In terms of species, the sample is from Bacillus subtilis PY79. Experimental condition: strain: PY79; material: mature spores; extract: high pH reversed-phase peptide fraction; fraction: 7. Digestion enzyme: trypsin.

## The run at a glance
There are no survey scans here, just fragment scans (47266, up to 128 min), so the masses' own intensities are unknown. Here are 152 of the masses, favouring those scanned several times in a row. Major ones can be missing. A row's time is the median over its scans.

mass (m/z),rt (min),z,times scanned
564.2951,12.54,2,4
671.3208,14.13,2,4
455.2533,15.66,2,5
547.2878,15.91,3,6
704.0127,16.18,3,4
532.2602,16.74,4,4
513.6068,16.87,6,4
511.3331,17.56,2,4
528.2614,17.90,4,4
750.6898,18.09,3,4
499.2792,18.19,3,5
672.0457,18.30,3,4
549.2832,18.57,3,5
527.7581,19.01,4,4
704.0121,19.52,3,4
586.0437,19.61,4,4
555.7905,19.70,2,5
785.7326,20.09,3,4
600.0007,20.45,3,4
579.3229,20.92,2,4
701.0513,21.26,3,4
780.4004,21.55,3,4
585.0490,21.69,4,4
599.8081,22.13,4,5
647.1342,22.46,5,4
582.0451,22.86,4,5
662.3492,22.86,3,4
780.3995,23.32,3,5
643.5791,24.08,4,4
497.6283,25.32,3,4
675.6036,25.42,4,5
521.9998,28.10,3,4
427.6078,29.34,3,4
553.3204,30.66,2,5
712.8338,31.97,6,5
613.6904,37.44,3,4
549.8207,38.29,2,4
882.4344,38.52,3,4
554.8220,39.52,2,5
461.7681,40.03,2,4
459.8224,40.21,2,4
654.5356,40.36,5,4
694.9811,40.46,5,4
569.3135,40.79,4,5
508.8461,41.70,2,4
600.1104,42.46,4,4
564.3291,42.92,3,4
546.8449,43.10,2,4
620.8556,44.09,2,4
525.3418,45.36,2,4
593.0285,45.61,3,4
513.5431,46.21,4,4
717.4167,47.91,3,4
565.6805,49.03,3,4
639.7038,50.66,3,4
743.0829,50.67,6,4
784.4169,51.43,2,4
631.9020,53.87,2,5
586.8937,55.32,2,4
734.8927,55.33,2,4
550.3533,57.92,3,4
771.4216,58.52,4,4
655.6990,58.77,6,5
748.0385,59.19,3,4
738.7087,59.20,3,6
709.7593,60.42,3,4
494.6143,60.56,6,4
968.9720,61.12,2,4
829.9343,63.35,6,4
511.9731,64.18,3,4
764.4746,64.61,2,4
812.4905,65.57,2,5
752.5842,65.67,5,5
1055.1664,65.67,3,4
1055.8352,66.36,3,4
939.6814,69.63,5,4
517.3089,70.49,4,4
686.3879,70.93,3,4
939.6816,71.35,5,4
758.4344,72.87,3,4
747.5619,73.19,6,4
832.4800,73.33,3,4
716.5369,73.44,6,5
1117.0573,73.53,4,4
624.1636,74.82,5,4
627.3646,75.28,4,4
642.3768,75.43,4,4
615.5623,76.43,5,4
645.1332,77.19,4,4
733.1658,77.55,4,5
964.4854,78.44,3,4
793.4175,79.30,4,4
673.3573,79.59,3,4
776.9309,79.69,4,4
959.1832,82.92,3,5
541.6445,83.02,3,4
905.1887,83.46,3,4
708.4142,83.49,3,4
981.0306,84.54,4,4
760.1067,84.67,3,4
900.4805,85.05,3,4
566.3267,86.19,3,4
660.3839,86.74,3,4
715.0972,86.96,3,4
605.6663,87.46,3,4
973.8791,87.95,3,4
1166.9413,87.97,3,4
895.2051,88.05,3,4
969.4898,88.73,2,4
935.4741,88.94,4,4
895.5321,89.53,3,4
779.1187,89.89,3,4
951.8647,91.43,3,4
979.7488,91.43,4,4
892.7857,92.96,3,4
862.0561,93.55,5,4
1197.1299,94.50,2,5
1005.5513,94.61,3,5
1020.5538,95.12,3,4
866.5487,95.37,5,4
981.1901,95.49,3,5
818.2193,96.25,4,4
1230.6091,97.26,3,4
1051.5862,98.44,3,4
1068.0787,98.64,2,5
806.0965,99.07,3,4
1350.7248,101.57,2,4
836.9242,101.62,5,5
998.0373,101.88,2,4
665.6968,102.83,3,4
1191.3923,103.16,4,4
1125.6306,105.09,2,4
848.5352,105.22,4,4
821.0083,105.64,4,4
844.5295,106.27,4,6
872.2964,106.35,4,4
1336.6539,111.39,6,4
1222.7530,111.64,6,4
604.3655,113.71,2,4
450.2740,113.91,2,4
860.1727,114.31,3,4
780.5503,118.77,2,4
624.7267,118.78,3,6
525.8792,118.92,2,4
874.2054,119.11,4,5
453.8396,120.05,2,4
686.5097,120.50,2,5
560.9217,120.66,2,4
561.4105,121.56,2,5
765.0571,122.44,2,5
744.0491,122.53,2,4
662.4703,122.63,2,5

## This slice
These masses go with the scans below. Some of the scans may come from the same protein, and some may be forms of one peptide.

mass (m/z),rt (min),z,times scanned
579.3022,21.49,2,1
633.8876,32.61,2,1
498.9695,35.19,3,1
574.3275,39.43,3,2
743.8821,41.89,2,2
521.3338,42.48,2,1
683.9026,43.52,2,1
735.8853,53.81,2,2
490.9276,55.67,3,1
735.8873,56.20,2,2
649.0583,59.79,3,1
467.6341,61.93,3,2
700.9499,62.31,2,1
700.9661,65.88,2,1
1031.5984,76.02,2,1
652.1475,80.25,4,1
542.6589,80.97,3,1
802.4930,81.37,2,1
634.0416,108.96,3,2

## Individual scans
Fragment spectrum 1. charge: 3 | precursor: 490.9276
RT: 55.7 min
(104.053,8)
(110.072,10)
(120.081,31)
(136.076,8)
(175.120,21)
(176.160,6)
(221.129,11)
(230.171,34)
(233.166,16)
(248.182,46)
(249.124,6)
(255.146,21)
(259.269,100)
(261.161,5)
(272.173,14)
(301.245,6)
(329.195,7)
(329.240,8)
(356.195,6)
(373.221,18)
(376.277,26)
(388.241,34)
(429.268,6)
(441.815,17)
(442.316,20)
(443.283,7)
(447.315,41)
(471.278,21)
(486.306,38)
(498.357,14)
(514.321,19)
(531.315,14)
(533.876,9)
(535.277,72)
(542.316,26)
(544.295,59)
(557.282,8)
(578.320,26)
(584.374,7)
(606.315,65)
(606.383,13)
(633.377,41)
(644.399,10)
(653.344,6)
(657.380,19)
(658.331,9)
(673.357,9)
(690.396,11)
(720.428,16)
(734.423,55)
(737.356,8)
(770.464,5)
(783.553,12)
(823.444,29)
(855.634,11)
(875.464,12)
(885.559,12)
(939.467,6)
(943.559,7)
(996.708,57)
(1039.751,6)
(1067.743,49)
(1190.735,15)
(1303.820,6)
Peak annotations:
- y1 +R, 175.120
- y2 +P, 272.173
- y3 +T, 373.221
- y4 +I, 486.306
- y5 +F, 633.377
- y6 +T, 734.423
- b2 +[+229.1629]-TG, 388.241
- b3 +M[+15.9949], 535.277
- b4 +A, 606.315
- b5 +M, 737.356
- y2-NH3, 255.146
- y3-NH3, 356.195
- b3-CH4SO, 471.278
- b4-CH4SO, 542.316
- b5-CH4SO, 673.357
- a4, 578.320
- imm M, 104.053
- imm F, 120.081
- whole tag, 230.171
Ranked matches:
  [+229.1629]-TGM[+15.9949]AMTFITPR [secure, 99%]
From: DEAD-box ATP-dependent RNA helicase CshA (cshA, P96614)

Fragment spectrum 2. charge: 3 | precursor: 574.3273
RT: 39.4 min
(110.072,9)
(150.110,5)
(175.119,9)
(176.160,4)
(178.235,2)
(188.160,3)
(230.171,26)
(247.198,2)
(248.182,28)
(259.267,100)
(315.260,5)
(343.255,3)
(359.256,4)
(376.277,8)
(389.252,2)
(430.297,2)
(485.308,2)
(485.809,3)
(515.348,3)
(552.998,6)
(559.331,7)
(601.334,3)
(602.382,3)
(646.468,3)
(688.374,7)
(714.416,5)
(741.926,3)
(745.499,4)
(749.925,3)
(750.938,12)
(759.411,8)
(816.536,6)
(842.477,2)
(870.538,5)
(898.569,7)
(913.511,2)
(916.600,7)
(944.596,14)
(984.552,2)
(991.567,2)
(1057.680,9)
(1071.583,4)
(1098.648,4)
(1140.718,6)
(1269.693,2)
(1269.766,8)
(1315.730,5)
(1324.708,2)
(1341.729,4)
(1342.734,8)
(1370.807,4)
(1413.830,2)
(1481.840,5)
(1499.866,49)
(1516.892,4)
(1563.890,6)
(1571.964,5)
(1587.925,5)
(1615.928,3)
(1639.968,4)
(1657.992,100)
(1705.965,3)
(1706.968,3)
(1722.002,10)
Peak annotations:
- y1 +R, 175.119
- b1 +[+229.1629]-L, 343.255
- b3 +TD, 559.331
- b4 +E, 688.374
- b5 +A, 759.411
- y2-NH3, 515.348
- y3-NH3, 602.382
- y6-CH4SO, 898.569
- y8-CH4SO, 1098.648
- a1, 315.260
- p-CH4SO^3+, 552.998
- whole tag, 230.171
Ranked matches:
  [+229.1629]-LTDEAPM[+15.9949]VSK[+229.1629]R [probable, 90%]
From: DEAD-box ATP-dependent RNA helicase CshA (cshA, P96614)

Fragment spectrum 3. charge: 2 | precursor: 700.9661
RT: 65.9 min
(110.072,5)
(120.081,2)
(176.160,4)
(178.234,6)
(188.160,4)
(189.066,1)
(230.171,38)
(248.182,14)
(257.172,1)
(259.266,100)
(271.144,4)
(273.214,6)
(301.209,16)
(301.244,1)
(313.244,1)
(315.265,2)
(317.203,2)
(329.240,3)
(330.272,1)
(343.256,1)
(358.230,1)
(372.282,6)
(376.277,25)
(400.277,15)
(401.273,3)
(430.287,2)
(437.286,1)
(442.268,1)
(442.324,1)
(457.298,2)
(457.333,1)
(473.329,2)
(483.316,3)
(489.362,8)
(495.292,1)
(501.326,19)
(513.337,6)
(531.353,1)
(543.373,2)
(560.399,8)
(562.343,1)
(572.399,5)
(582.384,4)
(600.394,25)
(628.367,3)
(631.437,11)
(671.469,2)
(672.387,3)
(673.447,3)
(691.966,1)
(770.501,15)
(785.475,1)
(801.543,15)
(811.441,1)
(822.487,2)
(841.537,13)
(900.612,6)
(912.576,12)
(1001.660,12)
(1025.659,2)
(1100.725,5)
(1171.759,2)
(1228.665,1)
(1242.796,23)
Peak annotations:
- y1 +K[+229.1629], 376.277
- y2 +I, 489.362
- y3 +A, 560.399
- y4 +A, 631.437
- y6 +VA, 801.543
- y6^2+, 401.273
- y7 +V, 900.612
- y8 +T, 1001.660
- y9 +V, 1100.725
- b1 +[+229.1629]-A, 301.209
- b2 +V, 400.277
- b3 +T, 501.326
- b4 +V, 600.394
- b6 +VA, 770.501
- b7 +A, 841.537
- b8 +A, 912.576
- b9 +I, 1025.659
- y3-NH3, 543.373
- b3-H2O, 483.316
- b4-H2O, 582.384
- a1, 273.214
- a2, 372.282
- a3, 473.329
- a4, 572.399
- p-H2O^2+, 691.966
- whole tag, 230.171
Ranked matches:
  [+229.1629]-AVTVVAAAIK[+229.1629] [secure, 99%]
From: DEAD-box ATP-dependent RNA helicase CshA (cshA, P96614)

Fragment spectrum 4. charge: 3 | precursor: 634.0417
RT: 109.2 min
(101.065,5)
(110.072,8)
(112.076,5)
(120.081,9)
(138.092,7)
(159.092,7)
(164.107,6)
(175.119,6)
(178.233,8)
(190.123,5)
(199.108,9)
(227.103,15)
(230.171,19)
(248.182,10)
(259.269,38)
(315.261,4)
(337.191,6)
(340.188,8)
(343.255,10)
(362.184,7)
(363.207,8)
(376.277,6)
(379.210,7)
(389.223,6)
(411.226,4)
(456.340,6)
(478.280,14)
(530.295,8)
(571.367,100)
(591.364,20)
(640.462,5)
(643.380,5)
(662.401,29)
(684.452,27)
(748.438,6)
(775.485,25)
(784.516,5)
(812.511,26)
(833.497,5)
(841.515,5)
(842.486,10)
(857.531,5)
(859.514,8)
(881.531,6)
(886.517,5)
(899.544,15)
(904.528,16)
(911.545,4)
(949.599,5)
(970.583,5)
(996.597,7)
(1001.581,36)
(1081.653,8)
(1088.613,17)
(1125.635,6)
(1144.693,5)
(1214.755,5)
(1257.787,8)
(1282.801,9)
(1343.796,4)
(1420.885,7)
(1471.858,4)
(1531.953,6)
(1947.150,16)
Peak annotations:
- y1 +R, 175.119
- y3 +FG, 379.210
- y4 +V, 478.280
- y5 +I, 591.364
- y6 +A, 662.401
- y7 +L, 775.485
- y8 +E, 904.528
- y9 +P, 1001.581
- y10 +S, 1088.613
- b1 +[+229.1629]-L, 343.255
- b2 +L, 456.340
- b3 +D, 571.367
- b4 +I, 684.452
- b5 +Q, 812.511
- b6 +S, 899.544
- b7 +P, 996.597
- b8 +E, 1125.635
- y3-NH3, 362.184
- y8-H2O, 886.517
- b6-H2O, 881.531
- a1, 315.261
- a5, 784.516
- internal PE-CO, 199.108
- internal PE, 227.103
- internal PEL, 340.188
- internal PELA, 411.226
- imm F, 120.081
- whole tag, 230.171
Ranked matches:
  [+229.1629]-LLDIQSPELAIVFGR [secure, 99%]
From: DEAD-box ATP-dependent RNA helicase CshA (cshA, P96614)

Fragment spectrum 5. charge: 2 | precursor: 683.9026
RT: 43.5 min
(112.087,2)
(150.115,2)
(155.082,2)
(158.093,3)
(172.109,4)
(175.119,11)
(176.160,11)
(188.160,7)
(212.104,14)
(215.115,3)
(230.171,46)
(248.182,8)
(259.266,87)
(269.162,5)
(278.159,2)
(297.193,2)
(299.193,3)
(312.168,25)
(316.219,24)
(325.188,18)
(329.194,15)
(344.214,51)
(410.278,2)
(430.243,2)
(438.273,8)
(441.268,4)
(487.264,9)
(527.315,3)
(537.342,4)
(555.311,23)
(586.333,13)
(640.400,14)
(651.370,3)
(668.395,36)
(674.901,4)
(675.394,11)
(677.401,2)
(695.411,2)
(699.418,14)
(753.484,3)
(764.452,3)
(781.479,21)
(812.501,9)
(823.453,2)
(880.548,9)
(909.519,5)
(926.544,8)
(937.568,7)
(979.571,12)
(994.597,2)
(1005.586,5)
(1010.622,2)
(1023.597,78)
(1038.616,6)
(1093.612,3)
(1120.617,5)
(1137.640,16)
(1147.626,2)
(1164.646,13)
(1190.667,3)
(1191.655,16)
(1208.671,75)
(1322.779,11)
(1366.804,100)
Peak annotations:
- y1 +R, 175.119
- y3 +PG, 329.194
- y4 +T, 430.243
- y5 +G, 487.264
- y6 +V, 586.333
- y7 +I, 699.418
- y8 +I, 812.501
- y9 +N, 926.544
- y10 +P, 1023.597
- b1 +[+229.1629]-N, 344.214
- b2 +P, 441.268
- b3 +N, 555.311
- b4 +I, 668.395
- b5 +I, 781.479
- b6 +V, 880.548
- b7 +G, 937.568
- b8 +T, 1038.616
- y1-NH3, 158.093
- y2-NH3, 215.115
- y3-NH3, 312.168
- y9-NH3, 909.519
- y10-H2O, 1005.586
- b4-NH3, 651.370
- b5-NH3, 764.452
- a1, 316.219
- a3, 527.315
- a4, 640.400
- a5, 753.484
- a8, 1010.622
- p-H2O^2+, 674.901
- p-NH3^2+, 675.394
- p, 1366.804
- internal PG, 155.082
- internal PN, 212.104
- internal PNI, 325.188
- internal PNII, 438.273
- internal PNIIV, 537.342
- imm R-NH3, 112.087
- whole tag, 230.171
Ranked matches:
  [+229.1629]-NPNIIVGTPGR [secure, 99%]
From: DEAD-box ATP-dependent RNA helicase CshA (cshA, P96614)

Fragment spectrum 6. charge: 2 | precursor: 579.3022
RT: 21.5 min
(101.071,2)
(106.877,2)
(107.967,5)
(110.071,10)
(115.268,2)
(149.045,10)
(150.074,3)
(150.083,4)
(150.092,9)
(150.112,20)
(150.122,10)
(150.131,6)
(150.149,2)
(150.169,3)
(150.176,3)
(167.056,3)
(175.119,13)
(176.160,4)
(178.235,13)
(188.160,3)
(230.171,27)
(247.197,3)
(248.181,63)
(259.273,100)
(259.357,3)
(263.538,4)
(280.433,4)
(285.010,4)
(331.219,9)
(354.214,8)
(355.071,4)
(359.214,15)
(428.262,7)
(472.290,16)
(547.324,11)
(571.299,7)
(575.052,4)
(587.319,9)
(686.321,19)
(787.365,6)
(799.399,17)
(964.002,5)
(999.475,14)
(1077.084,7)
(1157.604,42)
Peak annotations:
- y1 +R, 175.119
- y4 +TPV, 472.290
- y5 +D, 587.319
- y7 +PD, 799.399
- b1 +[+229.1629]-E, 359.214
- b3 +PD, 571.299
- b4 +D, 686.321
- b5 +T, 787.365
- y3-NH3, 354.214
- a1, 331.219
- p, 1157.604
- whole tag, 230.171
Ranked matches:
  [+229.1629]-EPDDTPVR [secure, 99%]
From: DEAD-box ATP-dependent RNA helicase CshA (cshA, P96614)

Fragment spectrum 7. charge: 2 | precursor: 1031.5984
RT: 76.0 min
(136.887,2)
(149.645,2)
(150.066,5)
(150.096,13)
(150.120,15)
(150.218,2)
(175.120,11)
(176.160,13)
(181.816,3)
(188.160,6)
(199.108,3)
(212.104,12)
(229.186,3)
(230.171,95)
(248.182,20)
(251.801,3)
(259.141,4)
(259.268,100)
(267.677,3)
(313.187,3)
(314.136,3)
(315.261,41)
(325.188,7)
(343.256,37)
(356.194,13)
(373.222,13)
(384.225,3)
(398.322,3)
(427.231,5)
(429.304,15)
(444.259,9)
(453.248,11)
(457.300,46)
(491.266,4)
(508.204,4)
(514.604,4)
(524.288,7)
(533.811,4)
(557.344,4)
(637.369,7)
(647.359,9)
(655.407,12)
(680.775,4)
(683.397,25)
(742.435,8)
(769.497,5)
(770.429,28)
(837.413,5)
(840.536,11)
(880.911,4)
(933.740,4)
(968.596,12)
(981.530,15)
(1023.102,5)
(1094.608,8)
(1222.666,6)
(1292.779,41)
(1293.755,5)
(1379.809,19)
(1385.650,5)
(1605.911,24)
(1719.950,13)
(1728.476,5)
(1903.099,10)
Peak annotations:
- y1 +R, 175.120
- y3 +PT, 373.222
- y4 +A, 444.259
- y5 +I, 557.344
- y7 +IV, 769.497
- y8 +A, 840.536
- y9 +Q, 968.596
- y12 +PNI, 1292.779
- y13 +S, 1379.809
- y15 +PE, 1605.911
- y16 +N, 1719.950
- b1 +[+229.1629]-I, 343.256
- b2 +N, 457.300
- b4 +PE, 683.397
- b5 +S, 770.429
- b7 +PN, 981.530
- b8 +I, 1094.608
- b9 +Q, 1222.666
- y2-NH3, 259.141
- y3-NH3, 356.194
- y4-NH3, 427.231
- a1, 315.261
- a2, 429.304
- a5, 742.435
- internal PT, 199.108
- internal NP, 212.104
- internal IQA, 313.187
- internal PES, 314.136
- internal PNI, 325.188
- internal PNIQ, 453.248
- internal PNIQA, 524.288
- internal PNIQAI, 637.369
- whole tag, 230.171
Ranked matches:
  [+229.1629]-INPESPNIQAIVIAPTR [secure, 99%]
From: DEAD-box ATP-dependent RNA helicase CshA (cshA, P96614)

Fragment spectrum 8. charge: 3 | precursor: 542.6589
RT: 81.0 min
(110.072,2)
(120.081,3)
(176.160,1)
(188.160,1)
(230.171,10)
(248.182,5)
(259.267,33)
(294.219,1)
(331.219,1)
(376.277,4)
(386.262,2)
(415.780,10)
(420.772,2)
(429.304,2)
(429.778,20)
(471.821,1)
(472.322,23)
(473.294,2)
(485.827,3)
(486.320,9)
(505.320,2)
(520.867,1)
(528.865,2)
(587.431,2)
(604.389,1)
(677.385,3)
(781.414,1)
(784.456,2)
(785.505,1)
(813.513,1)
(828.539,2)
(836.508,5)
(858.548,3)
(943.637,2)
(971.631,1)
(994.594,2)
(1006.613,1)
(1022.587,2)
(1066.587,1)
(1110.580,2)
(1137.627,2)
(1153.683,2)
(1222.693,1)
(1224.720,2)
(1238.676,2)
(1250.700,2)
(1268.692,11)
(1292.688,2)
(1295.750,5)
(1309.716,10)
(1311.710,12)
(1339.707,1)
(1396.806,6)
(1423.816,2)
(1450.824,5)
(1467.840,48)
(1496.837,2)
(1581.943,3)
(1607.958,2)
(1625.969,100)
Peak annotations: no assignments
Ranked matches: none found

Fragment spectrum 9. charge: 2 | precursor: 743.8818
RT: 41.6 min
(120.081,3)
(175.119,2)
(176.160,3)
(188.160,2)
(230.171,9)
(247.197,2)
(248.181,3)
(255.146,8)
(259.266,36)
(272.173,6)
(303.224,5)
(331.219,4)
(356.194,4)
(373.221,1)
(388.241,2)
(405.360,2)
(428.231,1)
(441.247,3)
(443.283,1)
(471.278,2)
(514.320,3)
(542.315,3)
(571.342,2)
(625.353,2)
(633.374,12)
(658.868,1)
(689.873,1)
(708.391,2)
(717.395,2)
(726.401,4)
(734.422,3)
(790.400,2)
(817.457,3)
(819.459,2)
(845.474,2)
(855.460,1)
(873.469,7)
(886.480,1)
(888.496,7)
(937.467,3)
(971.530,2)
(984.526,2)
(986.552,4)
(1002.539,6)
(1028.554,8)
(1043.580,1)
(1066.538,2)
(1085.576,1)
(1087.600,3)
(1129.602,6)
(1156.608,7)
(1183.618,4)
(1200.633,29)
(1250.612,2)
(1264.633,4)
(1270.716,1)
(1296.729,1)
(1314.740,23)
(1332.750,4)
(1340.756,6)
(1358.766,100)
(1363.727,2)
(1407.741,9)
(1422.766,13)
Compared with scan 1, the neutral mass is about 15.99 Da heavier. Shared peaks include that scan's b2, y1, y2, y3, y5 and y6.
Peak annotations:
- y1 +R, 175.119
- y2 +P, 272.173
- y3 +T, 373.221
- y5 +FI, 633.374
- y6 +T, 734.422
- b1 +[+229.1629]-T, 331.219
- b2 +G, 388.241
- y2-NH3, 255.146
- y3-NH3, 356.194
- y6-NH3, 717.395
- y7-CH4SO, 817.457
- y8-CH4SO, 888.496
- b3-CH4SO, 471.278
- b4-CH4SO, 542.315
- b6-CH4SO, 790.400
- b7-CH4SO, 937.467
- a1, 303.224
- imm F, 120.081
- whole tag, 230.171
Ranked matches:
  [+229.1629]-TGM[+15.9949]AM[+15.9949]TFITPR [probable, 90%]
From: DEAD-box ATP-dependent RNA helicase CshA (cshA, P96614)

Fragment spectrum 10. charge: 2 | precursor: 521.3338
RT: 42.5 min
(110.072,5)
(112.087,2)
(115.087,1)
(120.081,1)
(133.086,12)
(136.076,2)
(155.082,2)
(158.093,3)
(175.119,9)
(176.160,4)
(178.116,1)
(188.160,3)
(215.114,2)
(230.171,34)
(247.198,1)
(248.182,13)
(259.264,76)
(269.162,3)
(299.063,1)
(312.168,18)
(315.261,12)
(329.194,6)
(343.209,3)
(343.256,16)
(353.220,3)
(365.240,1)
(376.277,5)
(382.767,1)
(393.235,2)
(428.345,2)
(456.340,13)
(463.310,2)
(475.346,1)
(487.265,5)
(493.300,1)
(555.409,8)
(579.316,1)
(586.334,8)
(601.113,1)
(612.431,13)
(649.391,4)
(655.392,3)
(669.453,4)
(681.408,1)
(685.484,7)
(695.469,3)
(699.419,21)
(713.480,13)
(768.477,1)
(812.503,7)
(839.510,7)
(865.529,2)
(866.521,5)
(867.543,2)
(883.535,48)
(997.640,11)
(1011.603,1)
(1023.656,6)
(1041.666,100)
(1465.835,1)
Against scan 5, the neutral mass is about 325.14 Da lighter. Recurring here: scan 5's y1, y3, y5, y6 and y7. Moved by the same mass: that scan's b4 to 343.256 (b1 here), b5 to 456.340 (b2 here), b6 to 555.409 (b3 here), b7 to 612.431 (b4 here), b8 to 713.480 (b5 here).
Peak annotations:
- y1 +R, 175.119
- y3 +PG, 329.194
- y5 +GT, 487.265
- y6 +V, 586.334
- y7 +I, 699.419
- b1 +[+229.1629]-I, 343.256
- b2 +I, 456.340
- b3 +V, 555.409
- b4 +G, 612.431
- b5 +T, 713.480
- y1-NH3, 158.093
- y2-NH3, 215.114
- y3-NH3, 312.168
- y7-H2O, 681.408
- b5-H2O, 695.469
- a1, 315.261
- a2, 428.345
- a5, 685.484
- p, 1041.666
- imm R-NH3, 112.087
- whole tag, 230.171
Ranked matches:
  [+229.1629]-IIVGTPGR [secure, 99%]
From: DEAD-box ATP-dependent RNA helicase CshA (cshA, P96614) (or a close relative)

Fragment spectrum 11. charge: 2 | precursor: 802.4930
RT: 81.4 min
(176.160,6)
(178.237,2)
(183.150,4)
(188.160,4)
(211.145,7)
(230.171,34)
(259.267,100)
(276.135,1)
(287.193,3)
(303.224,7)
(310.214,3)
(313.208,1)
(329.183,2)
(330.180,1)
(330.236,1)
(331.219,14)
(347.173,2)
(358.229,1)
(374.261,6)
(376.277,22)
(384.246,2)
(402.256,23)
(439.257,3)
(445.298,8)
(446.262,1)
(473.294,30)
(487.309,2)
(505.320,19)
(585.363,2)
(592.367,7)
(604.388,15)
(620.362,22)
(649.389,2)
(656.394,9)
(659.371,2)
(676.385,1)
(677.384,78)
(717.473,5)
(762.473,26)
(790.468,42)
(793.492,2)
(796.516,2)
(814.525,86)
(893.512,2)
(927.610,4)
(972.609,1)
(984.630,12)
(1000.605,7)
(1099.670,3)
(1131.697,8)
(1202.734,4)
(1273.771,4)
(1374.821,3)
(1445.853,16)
Peak annotations:
- y1 +K[+229.1629], 376.277
- y2 +E, 505.320
- y3 +V, 604.388
- y4 +L, 717.473
- y5 +P, 814.525
- y6 +I, 927.610
- y7 +G, 984.630
- y8 +F, 1131.697
- y9 +A, 1202.734
- y10 +A, 1273.771
- b1 +[+229.1629]-T, 331.219
- b2 +A, 402.256
- b3 +A, 473.294
- b4 +F, 620.362
- b5 +G, 677.384
- b6 +I, 790.468
- b8 +PL, 1000.605
- b9 +V, 1099.670
- y2-H2O, 487.309
- y5-H2O, 796.516
- b2-H2O, 384.246
- b5-H2O, 659.371
- a1, 303.224
- a2, 374.261
- a3, 445.298
- a4, 592.367
- a5, 649.389
- a6, 762.473
- a8, 972.609
- p-H2O^2+, 793.492
- internal IP-CO, 183.150
- internal IP, 211.145
- internal AFG, 276.135
- internal PLV, 310.214
- internal AAFG, 347.173
- internal PLVE, 439.257
- whole tag, 230.171
Ranked matches:
  [+229.1629]-TAAFGIPLVEK[+229.1629] [secure, 99%]
From: DEAD-box ATP-dependent RNA helicase CshA (cshA, P96614)

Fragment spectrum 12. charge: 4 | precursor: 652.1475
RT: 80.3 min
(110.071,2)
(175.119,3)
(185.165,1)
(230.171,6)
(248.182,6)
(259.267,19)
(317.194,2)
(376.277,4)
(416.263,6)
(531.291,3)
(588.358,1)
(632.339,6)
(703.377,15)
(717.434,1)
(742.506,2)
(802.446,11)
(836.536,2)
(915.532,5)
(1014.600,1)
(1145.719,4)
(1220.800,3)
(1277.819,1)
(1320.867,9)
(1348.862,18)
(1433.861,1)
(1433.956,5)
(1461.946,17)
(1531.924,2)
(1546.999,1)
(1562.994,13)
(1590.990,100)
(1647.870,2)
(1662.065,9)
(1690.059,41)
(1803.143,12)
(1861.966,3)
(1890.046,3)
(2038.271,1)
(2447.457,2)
Peak annotations:
- y1 +R, 175.119
- y3 +AA, 317.194
- y4 +V, 416.263
- y5 +D, 531.291
- y6 +T, 632.339
- y7 +A, 703.377
- y8 +V, 802.446
- y9 +L, 915.532
- y10 +V, 1014.600
- b4, 1220.800
- b5 +G, 1277.819
- b6 +A, 1348.862
- b7 +I, 1461.946
- b8 +E, 1590.990
- b9 +V, 1690.059
- b10 +L, 1803.143
- a6, 1320.867
- a7, 1433.956
- a8, 1562.994
- a9, 1662.065
- whole tag, 230.171
Ranked matches:
  [+229.1629]-K[+229.1629]FK[+229.1629]EGAIEVLVATDVAAR with an M+1 precursor [secure, 99%]
From: DEAD-box ATP-dependent RNA helicase CshA (cshA, P96614)

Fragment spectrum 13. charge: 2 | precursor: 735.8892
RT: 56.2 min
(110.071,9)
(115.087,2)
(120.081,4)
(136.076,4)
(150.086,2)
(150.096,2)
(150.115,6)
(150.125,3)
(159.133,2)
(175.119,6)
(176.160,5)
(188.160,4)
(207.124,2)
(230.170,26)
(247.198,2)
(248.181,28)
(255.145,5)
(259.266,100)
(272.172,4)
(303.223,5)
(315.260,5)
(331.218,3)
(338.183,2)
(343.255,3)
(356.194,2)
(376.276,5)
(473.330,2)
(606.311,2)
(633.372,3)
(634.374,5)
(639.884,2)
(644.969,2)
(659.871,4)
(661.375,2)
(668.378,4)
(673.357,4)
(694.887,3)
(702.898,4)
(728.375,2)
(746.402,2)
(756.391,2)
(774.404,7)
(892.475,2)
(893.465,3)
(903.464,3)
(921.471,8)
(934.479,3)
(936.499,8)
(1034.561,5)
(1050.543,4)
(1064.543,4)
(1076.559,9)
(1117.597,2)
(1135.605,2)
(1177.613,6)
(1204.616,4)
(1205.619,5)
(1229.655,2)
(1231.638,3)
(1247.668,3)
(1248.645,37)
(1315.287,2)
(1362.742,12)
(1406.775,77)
Same neutral mass as scan 1, at another charge. The peaks in common include scan 1's b4, y1, y2 and y5.
Peak annotations:
- y1 +R, 175.119
- y2 +P, 272.172
- y5 +FIT, 633.372
- y8 +AMT, 936.499
- b1 +[+229.1629]-T, 331.218
- b4 +GM[+15.9949]A, 606.311
- y2-NH3, 255.145
- y3-NH3, 356.194
- y10-CH4SO, 1076.559
- b5-CH4SO, 673.357
- b6-CH4SO, 774.404
- b7-CH4SO, 921.471
- b9-CH4SO, 1135.605
- a1, 303.223
- imm F, 120.081
- whole tag, 230.170
Ranked matches:
  [+229.1629]-TGM[+15.9949]AMTFITPR [probable, 90%]
From: DEAD-box ATP-dependent RNA helicase CshA (cshA, P96614)

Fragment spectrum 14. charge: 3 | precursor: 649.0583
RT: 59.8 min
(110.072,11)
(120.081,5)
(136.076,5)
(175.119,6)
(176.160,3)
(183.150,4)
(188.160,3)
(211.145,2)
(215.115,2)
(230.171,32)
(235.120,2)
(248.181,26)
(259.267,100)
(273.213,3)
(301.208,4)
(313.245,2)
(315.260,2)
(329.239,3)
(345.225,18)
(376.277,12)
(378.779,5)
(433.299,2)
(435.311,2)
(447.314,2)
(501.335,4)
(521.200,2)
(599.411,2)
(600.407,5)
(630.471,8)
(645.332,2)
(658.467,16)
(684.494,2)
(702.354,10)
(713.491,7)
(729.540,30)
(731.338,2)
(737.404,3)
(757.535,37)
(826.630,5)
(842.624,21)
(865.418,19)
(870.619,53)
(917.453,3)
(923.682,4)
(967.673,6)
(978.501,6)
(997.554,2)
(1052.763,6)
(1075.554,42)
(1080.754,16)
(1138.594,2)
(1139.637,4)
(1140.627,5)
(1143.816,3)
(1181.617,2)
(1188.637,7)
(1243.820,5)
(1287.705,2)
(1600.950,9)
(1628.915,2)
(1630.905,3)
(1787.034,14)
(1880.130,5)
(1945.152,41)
Peak annotations:
- y1 +R, 175.119
- y3 +IG, 345.225
- y6 +GQD, 645.332
- y7 +G, 702.354
- y8 +Y, 865.418
- y9 +I, 978.501
- y10 +P, 1075.554
- y11 +L, 1188.637
- y12 +V, 1287.705
- b1 +[+229.1629]-A, 301.208
- b2 +K[+229.1629], 658.467
- b3 +V, 757.535
- b4 +L, 870.619
- b5 +P, 967.673
- b6 +I, 1080.754
- b7 +Y, 1243.820
- b11, 1600.950
- y2-NH3, 215.115
- a1, 273.213
- a2, 630.471
- a3, 729.540
- a4, 842.624
- a6, 1052.763
- internal LP-CO, 183.150
- internal LP, 211.145
- imm Y, 136.076
- whole tag, 230.171
Ranked matches:
  [+229.1629]-AK[+229.1629]VLPIYGGQDIGR [secure, 99%]
From: DEAD-box ATP-dependent RNA helicase CshA (cshA, P96614)

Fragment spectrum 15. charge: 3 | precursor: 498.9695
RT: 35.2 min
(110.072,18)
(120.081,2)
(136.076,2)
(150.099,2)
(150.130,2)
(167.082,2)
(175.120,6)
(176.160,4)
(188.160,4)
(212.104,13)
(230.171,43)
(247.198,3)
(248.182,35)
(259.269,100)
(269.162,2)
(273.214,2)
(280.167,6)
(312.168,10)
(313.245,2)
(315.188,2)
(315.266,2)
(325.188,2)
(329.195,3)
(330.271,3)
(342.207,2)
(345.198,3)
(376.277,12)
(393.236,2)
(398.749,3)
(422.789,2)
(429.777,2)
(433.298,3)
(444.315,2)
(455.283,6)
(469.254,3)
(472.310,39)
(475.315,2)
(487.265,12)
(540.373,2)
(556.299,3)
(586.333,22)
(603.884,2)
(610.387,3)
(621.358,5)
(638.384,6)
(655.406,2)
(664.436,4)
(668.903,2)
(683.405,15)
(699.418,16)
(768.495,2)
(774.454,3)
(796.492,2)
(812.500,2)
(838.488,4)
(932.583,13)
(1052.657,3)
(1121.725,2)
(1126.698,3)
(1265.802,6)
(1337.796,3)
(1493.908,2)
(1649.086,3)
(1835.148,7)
Against scan 5, this peptide measures about 128.10 Da heavier. Recurring here: that scan's y1, y3, y5, y6, y7 and y8. Shifted by that mass: scan 5's b1 to 472.310 (b2 here), b3 to 683.405 (b4 here), b4 to 796.492 (b5 here).
Peak annotations:
- y1 +R, 175.120
- y3 +PG, 329.195
- y5 +GT, 487.265
- y6 +V, 586.333
- y7 +I, 699.418
- y8 +I, 812.500
- b2 +K[+229.1629]N, 472.310
- b4 +PN, 683.405
- b4^2+, 342.207
- b5 +I, 796.492
- b5^2+, 398.749
- y3-NH3, 312.168
- y5-H2O, 469.254
- a1, 330.271
- a2, 444.315
- a5, 768.495
- internal PNI, 325.188
- whole tag, 230.171
Ranked matches:
  K[+229.1629]NPNIIVGTPGR [probable, 95%]
From: DEAD-box ATP-dependent RNA helicase CshA (cshA, P96614)

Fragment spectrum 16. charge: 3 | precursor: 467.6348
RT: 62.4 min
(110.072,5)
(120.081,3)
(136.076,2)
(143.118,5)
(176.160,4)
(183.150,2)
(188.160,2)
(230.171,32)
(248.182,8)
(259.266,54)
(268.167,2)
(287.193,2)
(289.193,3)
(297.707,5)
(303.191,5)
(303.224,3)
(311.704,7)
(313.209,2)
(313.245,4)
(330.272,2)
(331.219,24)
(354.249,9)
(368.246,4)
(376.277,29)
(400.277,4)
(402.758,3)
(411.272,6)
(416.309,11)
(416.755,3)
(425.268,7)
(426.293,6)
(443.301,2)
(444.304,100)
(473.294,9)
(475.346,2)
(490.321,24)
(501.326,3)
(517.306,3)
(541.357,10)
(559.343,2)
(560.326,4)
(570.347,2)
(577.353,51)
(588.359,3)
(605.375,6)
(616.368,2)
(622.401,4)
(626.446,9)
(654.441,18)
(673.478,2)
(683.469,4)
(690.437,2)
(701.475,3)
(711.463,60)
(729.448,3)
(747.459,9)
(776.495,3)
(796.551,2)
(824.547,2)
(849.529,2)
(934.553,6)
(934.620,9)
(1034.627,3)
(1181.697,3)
Peak annotations:
- y1 +K[+229.1629], 376.277
- y2 +N, 490.321
- y3 +S, 577.353
- y4 +L, 690.437
- y5 +G, 747.459
- b1 +[+229.1629]-T, 331.219
- b2 +I, 444.304
- b3 +P, 541.357
- b4 +L, 654.441
- b5 +G, 711.463
- b6 +L, 824.547
- y2-NH3, 473.294
- y3-H2O, 559.343
- y3-NH3, 560.326
- y5-H2O, 729.448
- b2-H2O, 426.293
- a1, 303.224
- a2, 416.309
- a4, 626.446
- a5, 683.469
- a6, 796.551
- internal PLG, 268.167
- whole tag, 230.171
Ranked matches:
  [+229.1629]-TIPLGLSNK[+229.1629] [secure, 99%]
From: DEAD-box ATP-dependent RNA helicase CshA (cshA, P96614)

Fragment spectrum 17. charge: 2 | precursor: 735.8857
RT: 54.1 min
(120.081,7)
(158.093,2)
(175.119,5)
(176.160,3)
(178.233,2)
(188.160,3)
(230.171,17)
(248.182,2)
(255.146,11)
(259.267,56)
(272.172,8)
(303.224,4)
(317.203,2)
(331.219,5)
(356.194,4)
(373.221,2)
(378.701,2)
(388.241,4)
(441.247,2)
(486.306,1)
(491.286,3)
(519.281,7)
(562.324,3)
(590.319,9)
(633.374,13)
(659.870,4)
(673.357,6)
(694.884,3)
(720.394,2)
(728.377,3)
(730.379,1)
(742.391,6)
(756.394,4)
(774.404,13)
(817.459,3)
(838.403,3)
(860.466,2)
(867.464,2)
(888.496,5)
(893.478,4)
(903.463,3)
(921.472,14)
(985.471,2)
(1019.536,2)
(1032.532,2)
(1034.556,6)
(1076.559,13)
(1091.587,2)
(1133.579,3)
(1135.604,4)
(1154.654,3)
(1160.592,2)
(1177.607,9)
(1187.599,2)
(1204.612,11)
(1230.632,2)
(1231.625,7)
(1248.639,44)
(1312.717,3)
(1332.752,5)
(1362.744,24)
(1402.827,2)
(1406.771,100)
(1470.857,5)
The same neutral mass as scan 1, at another charge, but 2 min earlier. A modification may sit on another residue here, which would move the fragments between the two sites. The peaks in common include scan 1's b2, y1, y2, y3, y4 and y5.
Peak annotations:
- y1 +R, 175.119
- y2 +P, 272.172
- y3 +T, 373.221
- y4 +I, 486.306
- y5 +F, 633.374
- b1 +[+229.1629]-T, 331.219
- b2 +G, 388.241
- b3 +M, 519.281
- b4 +A, 590.319
- b6 +M[+15.9949]T, 838.403
- b7 +F, 985.471
- y1-NH3, 158.093
- y2-NH3, 255.146
- y3-NH3, 356.194
- y7-CH4SO, 817.459
- y8-CH4SO, 888.496
- y9-CH4SO, 1019.536
- y10-CH4SO, 1076.559
- b5-CH4SO, 673.357
- b6-CH4SO, 774.404
- b7-CH4SO, 921.472
- b8-CH4SO, 1034.556
- b9-CH4SO, 1135.604
- a1, 303.224
- a3, 491.286
- a4, 562.324
- imm F, 120.081
- whole tag, 230.171
Ranked matches:
  [+229.1629]-TGMAM[+15.9949]TFITPR [secure, 99%]
From: DEAD-box ATP-dependent RNA helicase CshA (cshA, P96614)

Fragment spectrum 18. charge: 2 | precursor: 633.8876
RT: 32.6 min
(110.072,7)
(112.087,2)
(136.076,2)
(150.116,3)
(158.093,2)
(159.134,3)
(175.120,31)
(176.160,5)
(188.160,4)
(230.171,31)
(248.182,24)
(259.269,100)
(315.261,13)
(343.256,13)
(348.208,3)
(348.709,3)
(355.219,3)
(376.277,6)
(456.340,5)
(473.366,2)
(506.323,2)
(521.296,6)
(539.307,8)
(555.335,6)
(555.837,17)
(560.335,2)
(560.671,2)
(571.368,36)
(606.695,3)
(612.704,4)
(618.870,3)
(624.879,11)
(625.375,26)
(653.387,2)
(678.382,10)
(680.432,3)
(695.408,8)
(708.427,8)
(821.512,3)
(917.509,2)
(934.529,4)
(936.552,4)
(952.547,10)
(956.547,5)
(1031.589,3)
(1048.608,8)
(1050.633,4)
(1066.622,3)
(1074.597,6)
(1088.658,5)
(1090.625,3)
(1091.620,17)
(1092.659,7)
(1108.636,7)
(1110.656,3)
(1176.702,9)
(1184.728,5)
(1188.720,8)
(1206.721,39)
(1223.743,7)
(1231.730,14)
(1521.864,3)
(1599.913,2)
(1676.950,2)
Peak annotations:
- y1 +R, 175.120
- y5, 695.408
- y5^2+, 348.208
- b1 +[+229.1629]-L, 343.256
- b2 +L, 456.340
- b3 +D, 571.368
- b4 +H, 708.427
- b5 +I, 821.512
- y1-NH3, 158.093
- y5-NH3, 678.382
- a1, 315.261
- a4, 680.432
- p-NH3^2+, 624.879
- internal HINR, 521.296
- imm H, 110.072
- imm R-NH3, 112.087
- whole tag, 230.171
- y5^2+ isotope, 348.709
- p-NH3^2+ isotope, 625.375
Ranked matches:
  [+229.1629]-LLDHINRR with an M+1 precursor [secure, 98%]
From: DEAD-box ATP-dependent RNA helicase CshA (cshA, P96614)

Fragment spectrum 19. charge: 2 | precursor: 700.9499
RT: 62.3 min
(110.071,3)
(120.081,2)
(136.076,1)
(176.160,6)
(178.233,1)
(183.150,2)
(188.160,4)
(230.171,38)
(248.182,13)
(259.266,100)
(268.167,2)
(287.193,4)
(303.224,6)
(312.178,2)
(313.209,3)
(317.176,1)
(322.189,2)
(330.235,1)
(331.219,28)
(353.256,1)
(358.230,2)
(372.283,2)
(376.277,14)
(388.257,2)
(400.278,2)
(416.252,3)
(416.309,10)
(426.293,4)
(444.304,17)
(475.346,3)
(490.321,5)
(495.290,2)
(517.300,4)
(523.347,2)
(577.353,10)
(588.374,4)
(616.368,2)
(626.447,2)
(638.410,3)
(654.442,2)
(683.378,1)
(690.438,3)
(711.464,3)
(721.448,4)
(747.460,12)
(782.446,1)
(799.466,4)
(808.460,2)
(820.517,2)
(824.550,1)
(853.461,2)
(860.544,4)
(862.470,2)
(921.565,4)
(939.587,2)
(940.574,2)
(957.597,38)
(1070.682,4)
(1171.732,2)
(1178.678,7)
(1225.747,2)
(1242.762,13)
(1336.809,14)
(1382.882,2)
Same neutral mass as scan 16, in a different charge state and at about the same time. The peaks in common include scan 16's b4, b5, b6, y1, y2, y3, y4 and y5.
Peak annotations:
- y1 +K[+229.1629], 376.277
- y2 +N, 490.321
- y3 +S, 577.353
- y4 +L, 690.438
- y5 +G, 747.460
- y6 +L, 860.544
- y7 +P, 957.597
- y8 +I, 1070.682
- b1 +[+229.1629]-T, 331.219
- b2 +I, 444.304
- b4 +PL, 654.442
- b5 +G, 711.464
- b6 +L, 824.550
- y7-H2O, 939.587
- y7-NH3, 940.574
- b2-H2O, 426.293
- b3-H2O, 523.347
- a1, 303.224
- a2, 416.309
- a4, 626.447
- internal PLG, 268.167
- whole tag, 230.171
Ranked matches:
  [+229.1629]-TIPLGLSNK[+229.1629] [secure, 99%]
From: DEAD-box ATP-dependent RNA helicase CshA (cshA, P96614)

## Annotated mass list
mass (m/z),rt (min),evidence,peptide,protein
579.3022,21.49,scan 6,[+229.1629]-EPDDTPVR,cshA
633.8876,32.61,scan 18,[+229.1629]-LLDHINRR with an M+1 precursor,cshA
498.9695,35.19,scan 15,K[+229.1629]NPNIIVGTPGR,cshA
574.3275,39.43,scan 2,[+229.1629]-LTDEAPM[+15.9949]VSK[+229.1629]R,cshA
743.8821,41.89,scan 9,[+229.1629]-TGM[+15.9949]AM[+15.9949]TFITPR,cshA
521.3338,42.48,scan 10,[+229.1629]-IIVGTPGR,cshA (or a close relative)
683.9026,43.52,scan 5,[+229.1629]-NPNIIVGTPGR,cshA
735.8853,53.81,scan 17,[+229.1629]-TGMAM[+15.9949]TFITPR,cshA
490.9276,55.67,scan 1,[+229.1629]-TGM[+15.9949]AMTFITPR,cshA
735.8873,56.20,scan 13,[+229.1629]-TGM[+15.9949]AMTFITPR,cshA
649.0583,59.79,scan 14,[+229.1629]-AK[+229.1629]VLPIYGGQDIGR,cshA
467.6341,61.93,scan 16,[+229.1629]-TIPLGLSNK[+229.1629],cshA
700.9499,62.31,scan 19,[+229.1629]-TIPLGLSNK[+229.1629],cshA
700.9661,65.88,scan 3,[+229.1629]-AVTVVAAAIK[+229.1629],cshA
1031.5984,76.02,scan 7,[+229.1629]-INPESPNIQAIVIAPTR,cshA
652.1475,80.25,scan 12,[+229.1629]-K[+229.1629]FK[+229.1629]EGAIEVLVATDVAAR with an M+1 precursor,cshA
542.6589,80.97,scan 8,no label,-
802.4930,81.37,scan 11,[+229.1629]-TAAFGIPLVEK[+229.1629],cshA
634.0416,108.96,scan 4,[+229.1629]-LLDIQSPELAIVFGR,cshA

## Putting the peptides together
- Scans 1, 2, 3, 4, 5, 6, 7, 9, 10, 11, 12, 13, 14, 15, 16, 17, 18 and 19: 14 peptides of DEAD-box ATP-dependent RNA helicase CshA (cshA, P96614). These scans cover residues 33-41, 54-81, 100-113, 120-139, 235-249, 286-303, 338-348, 412-421 and 426-444 of its 494 residues. 1 of the peptides could also come from a close relative.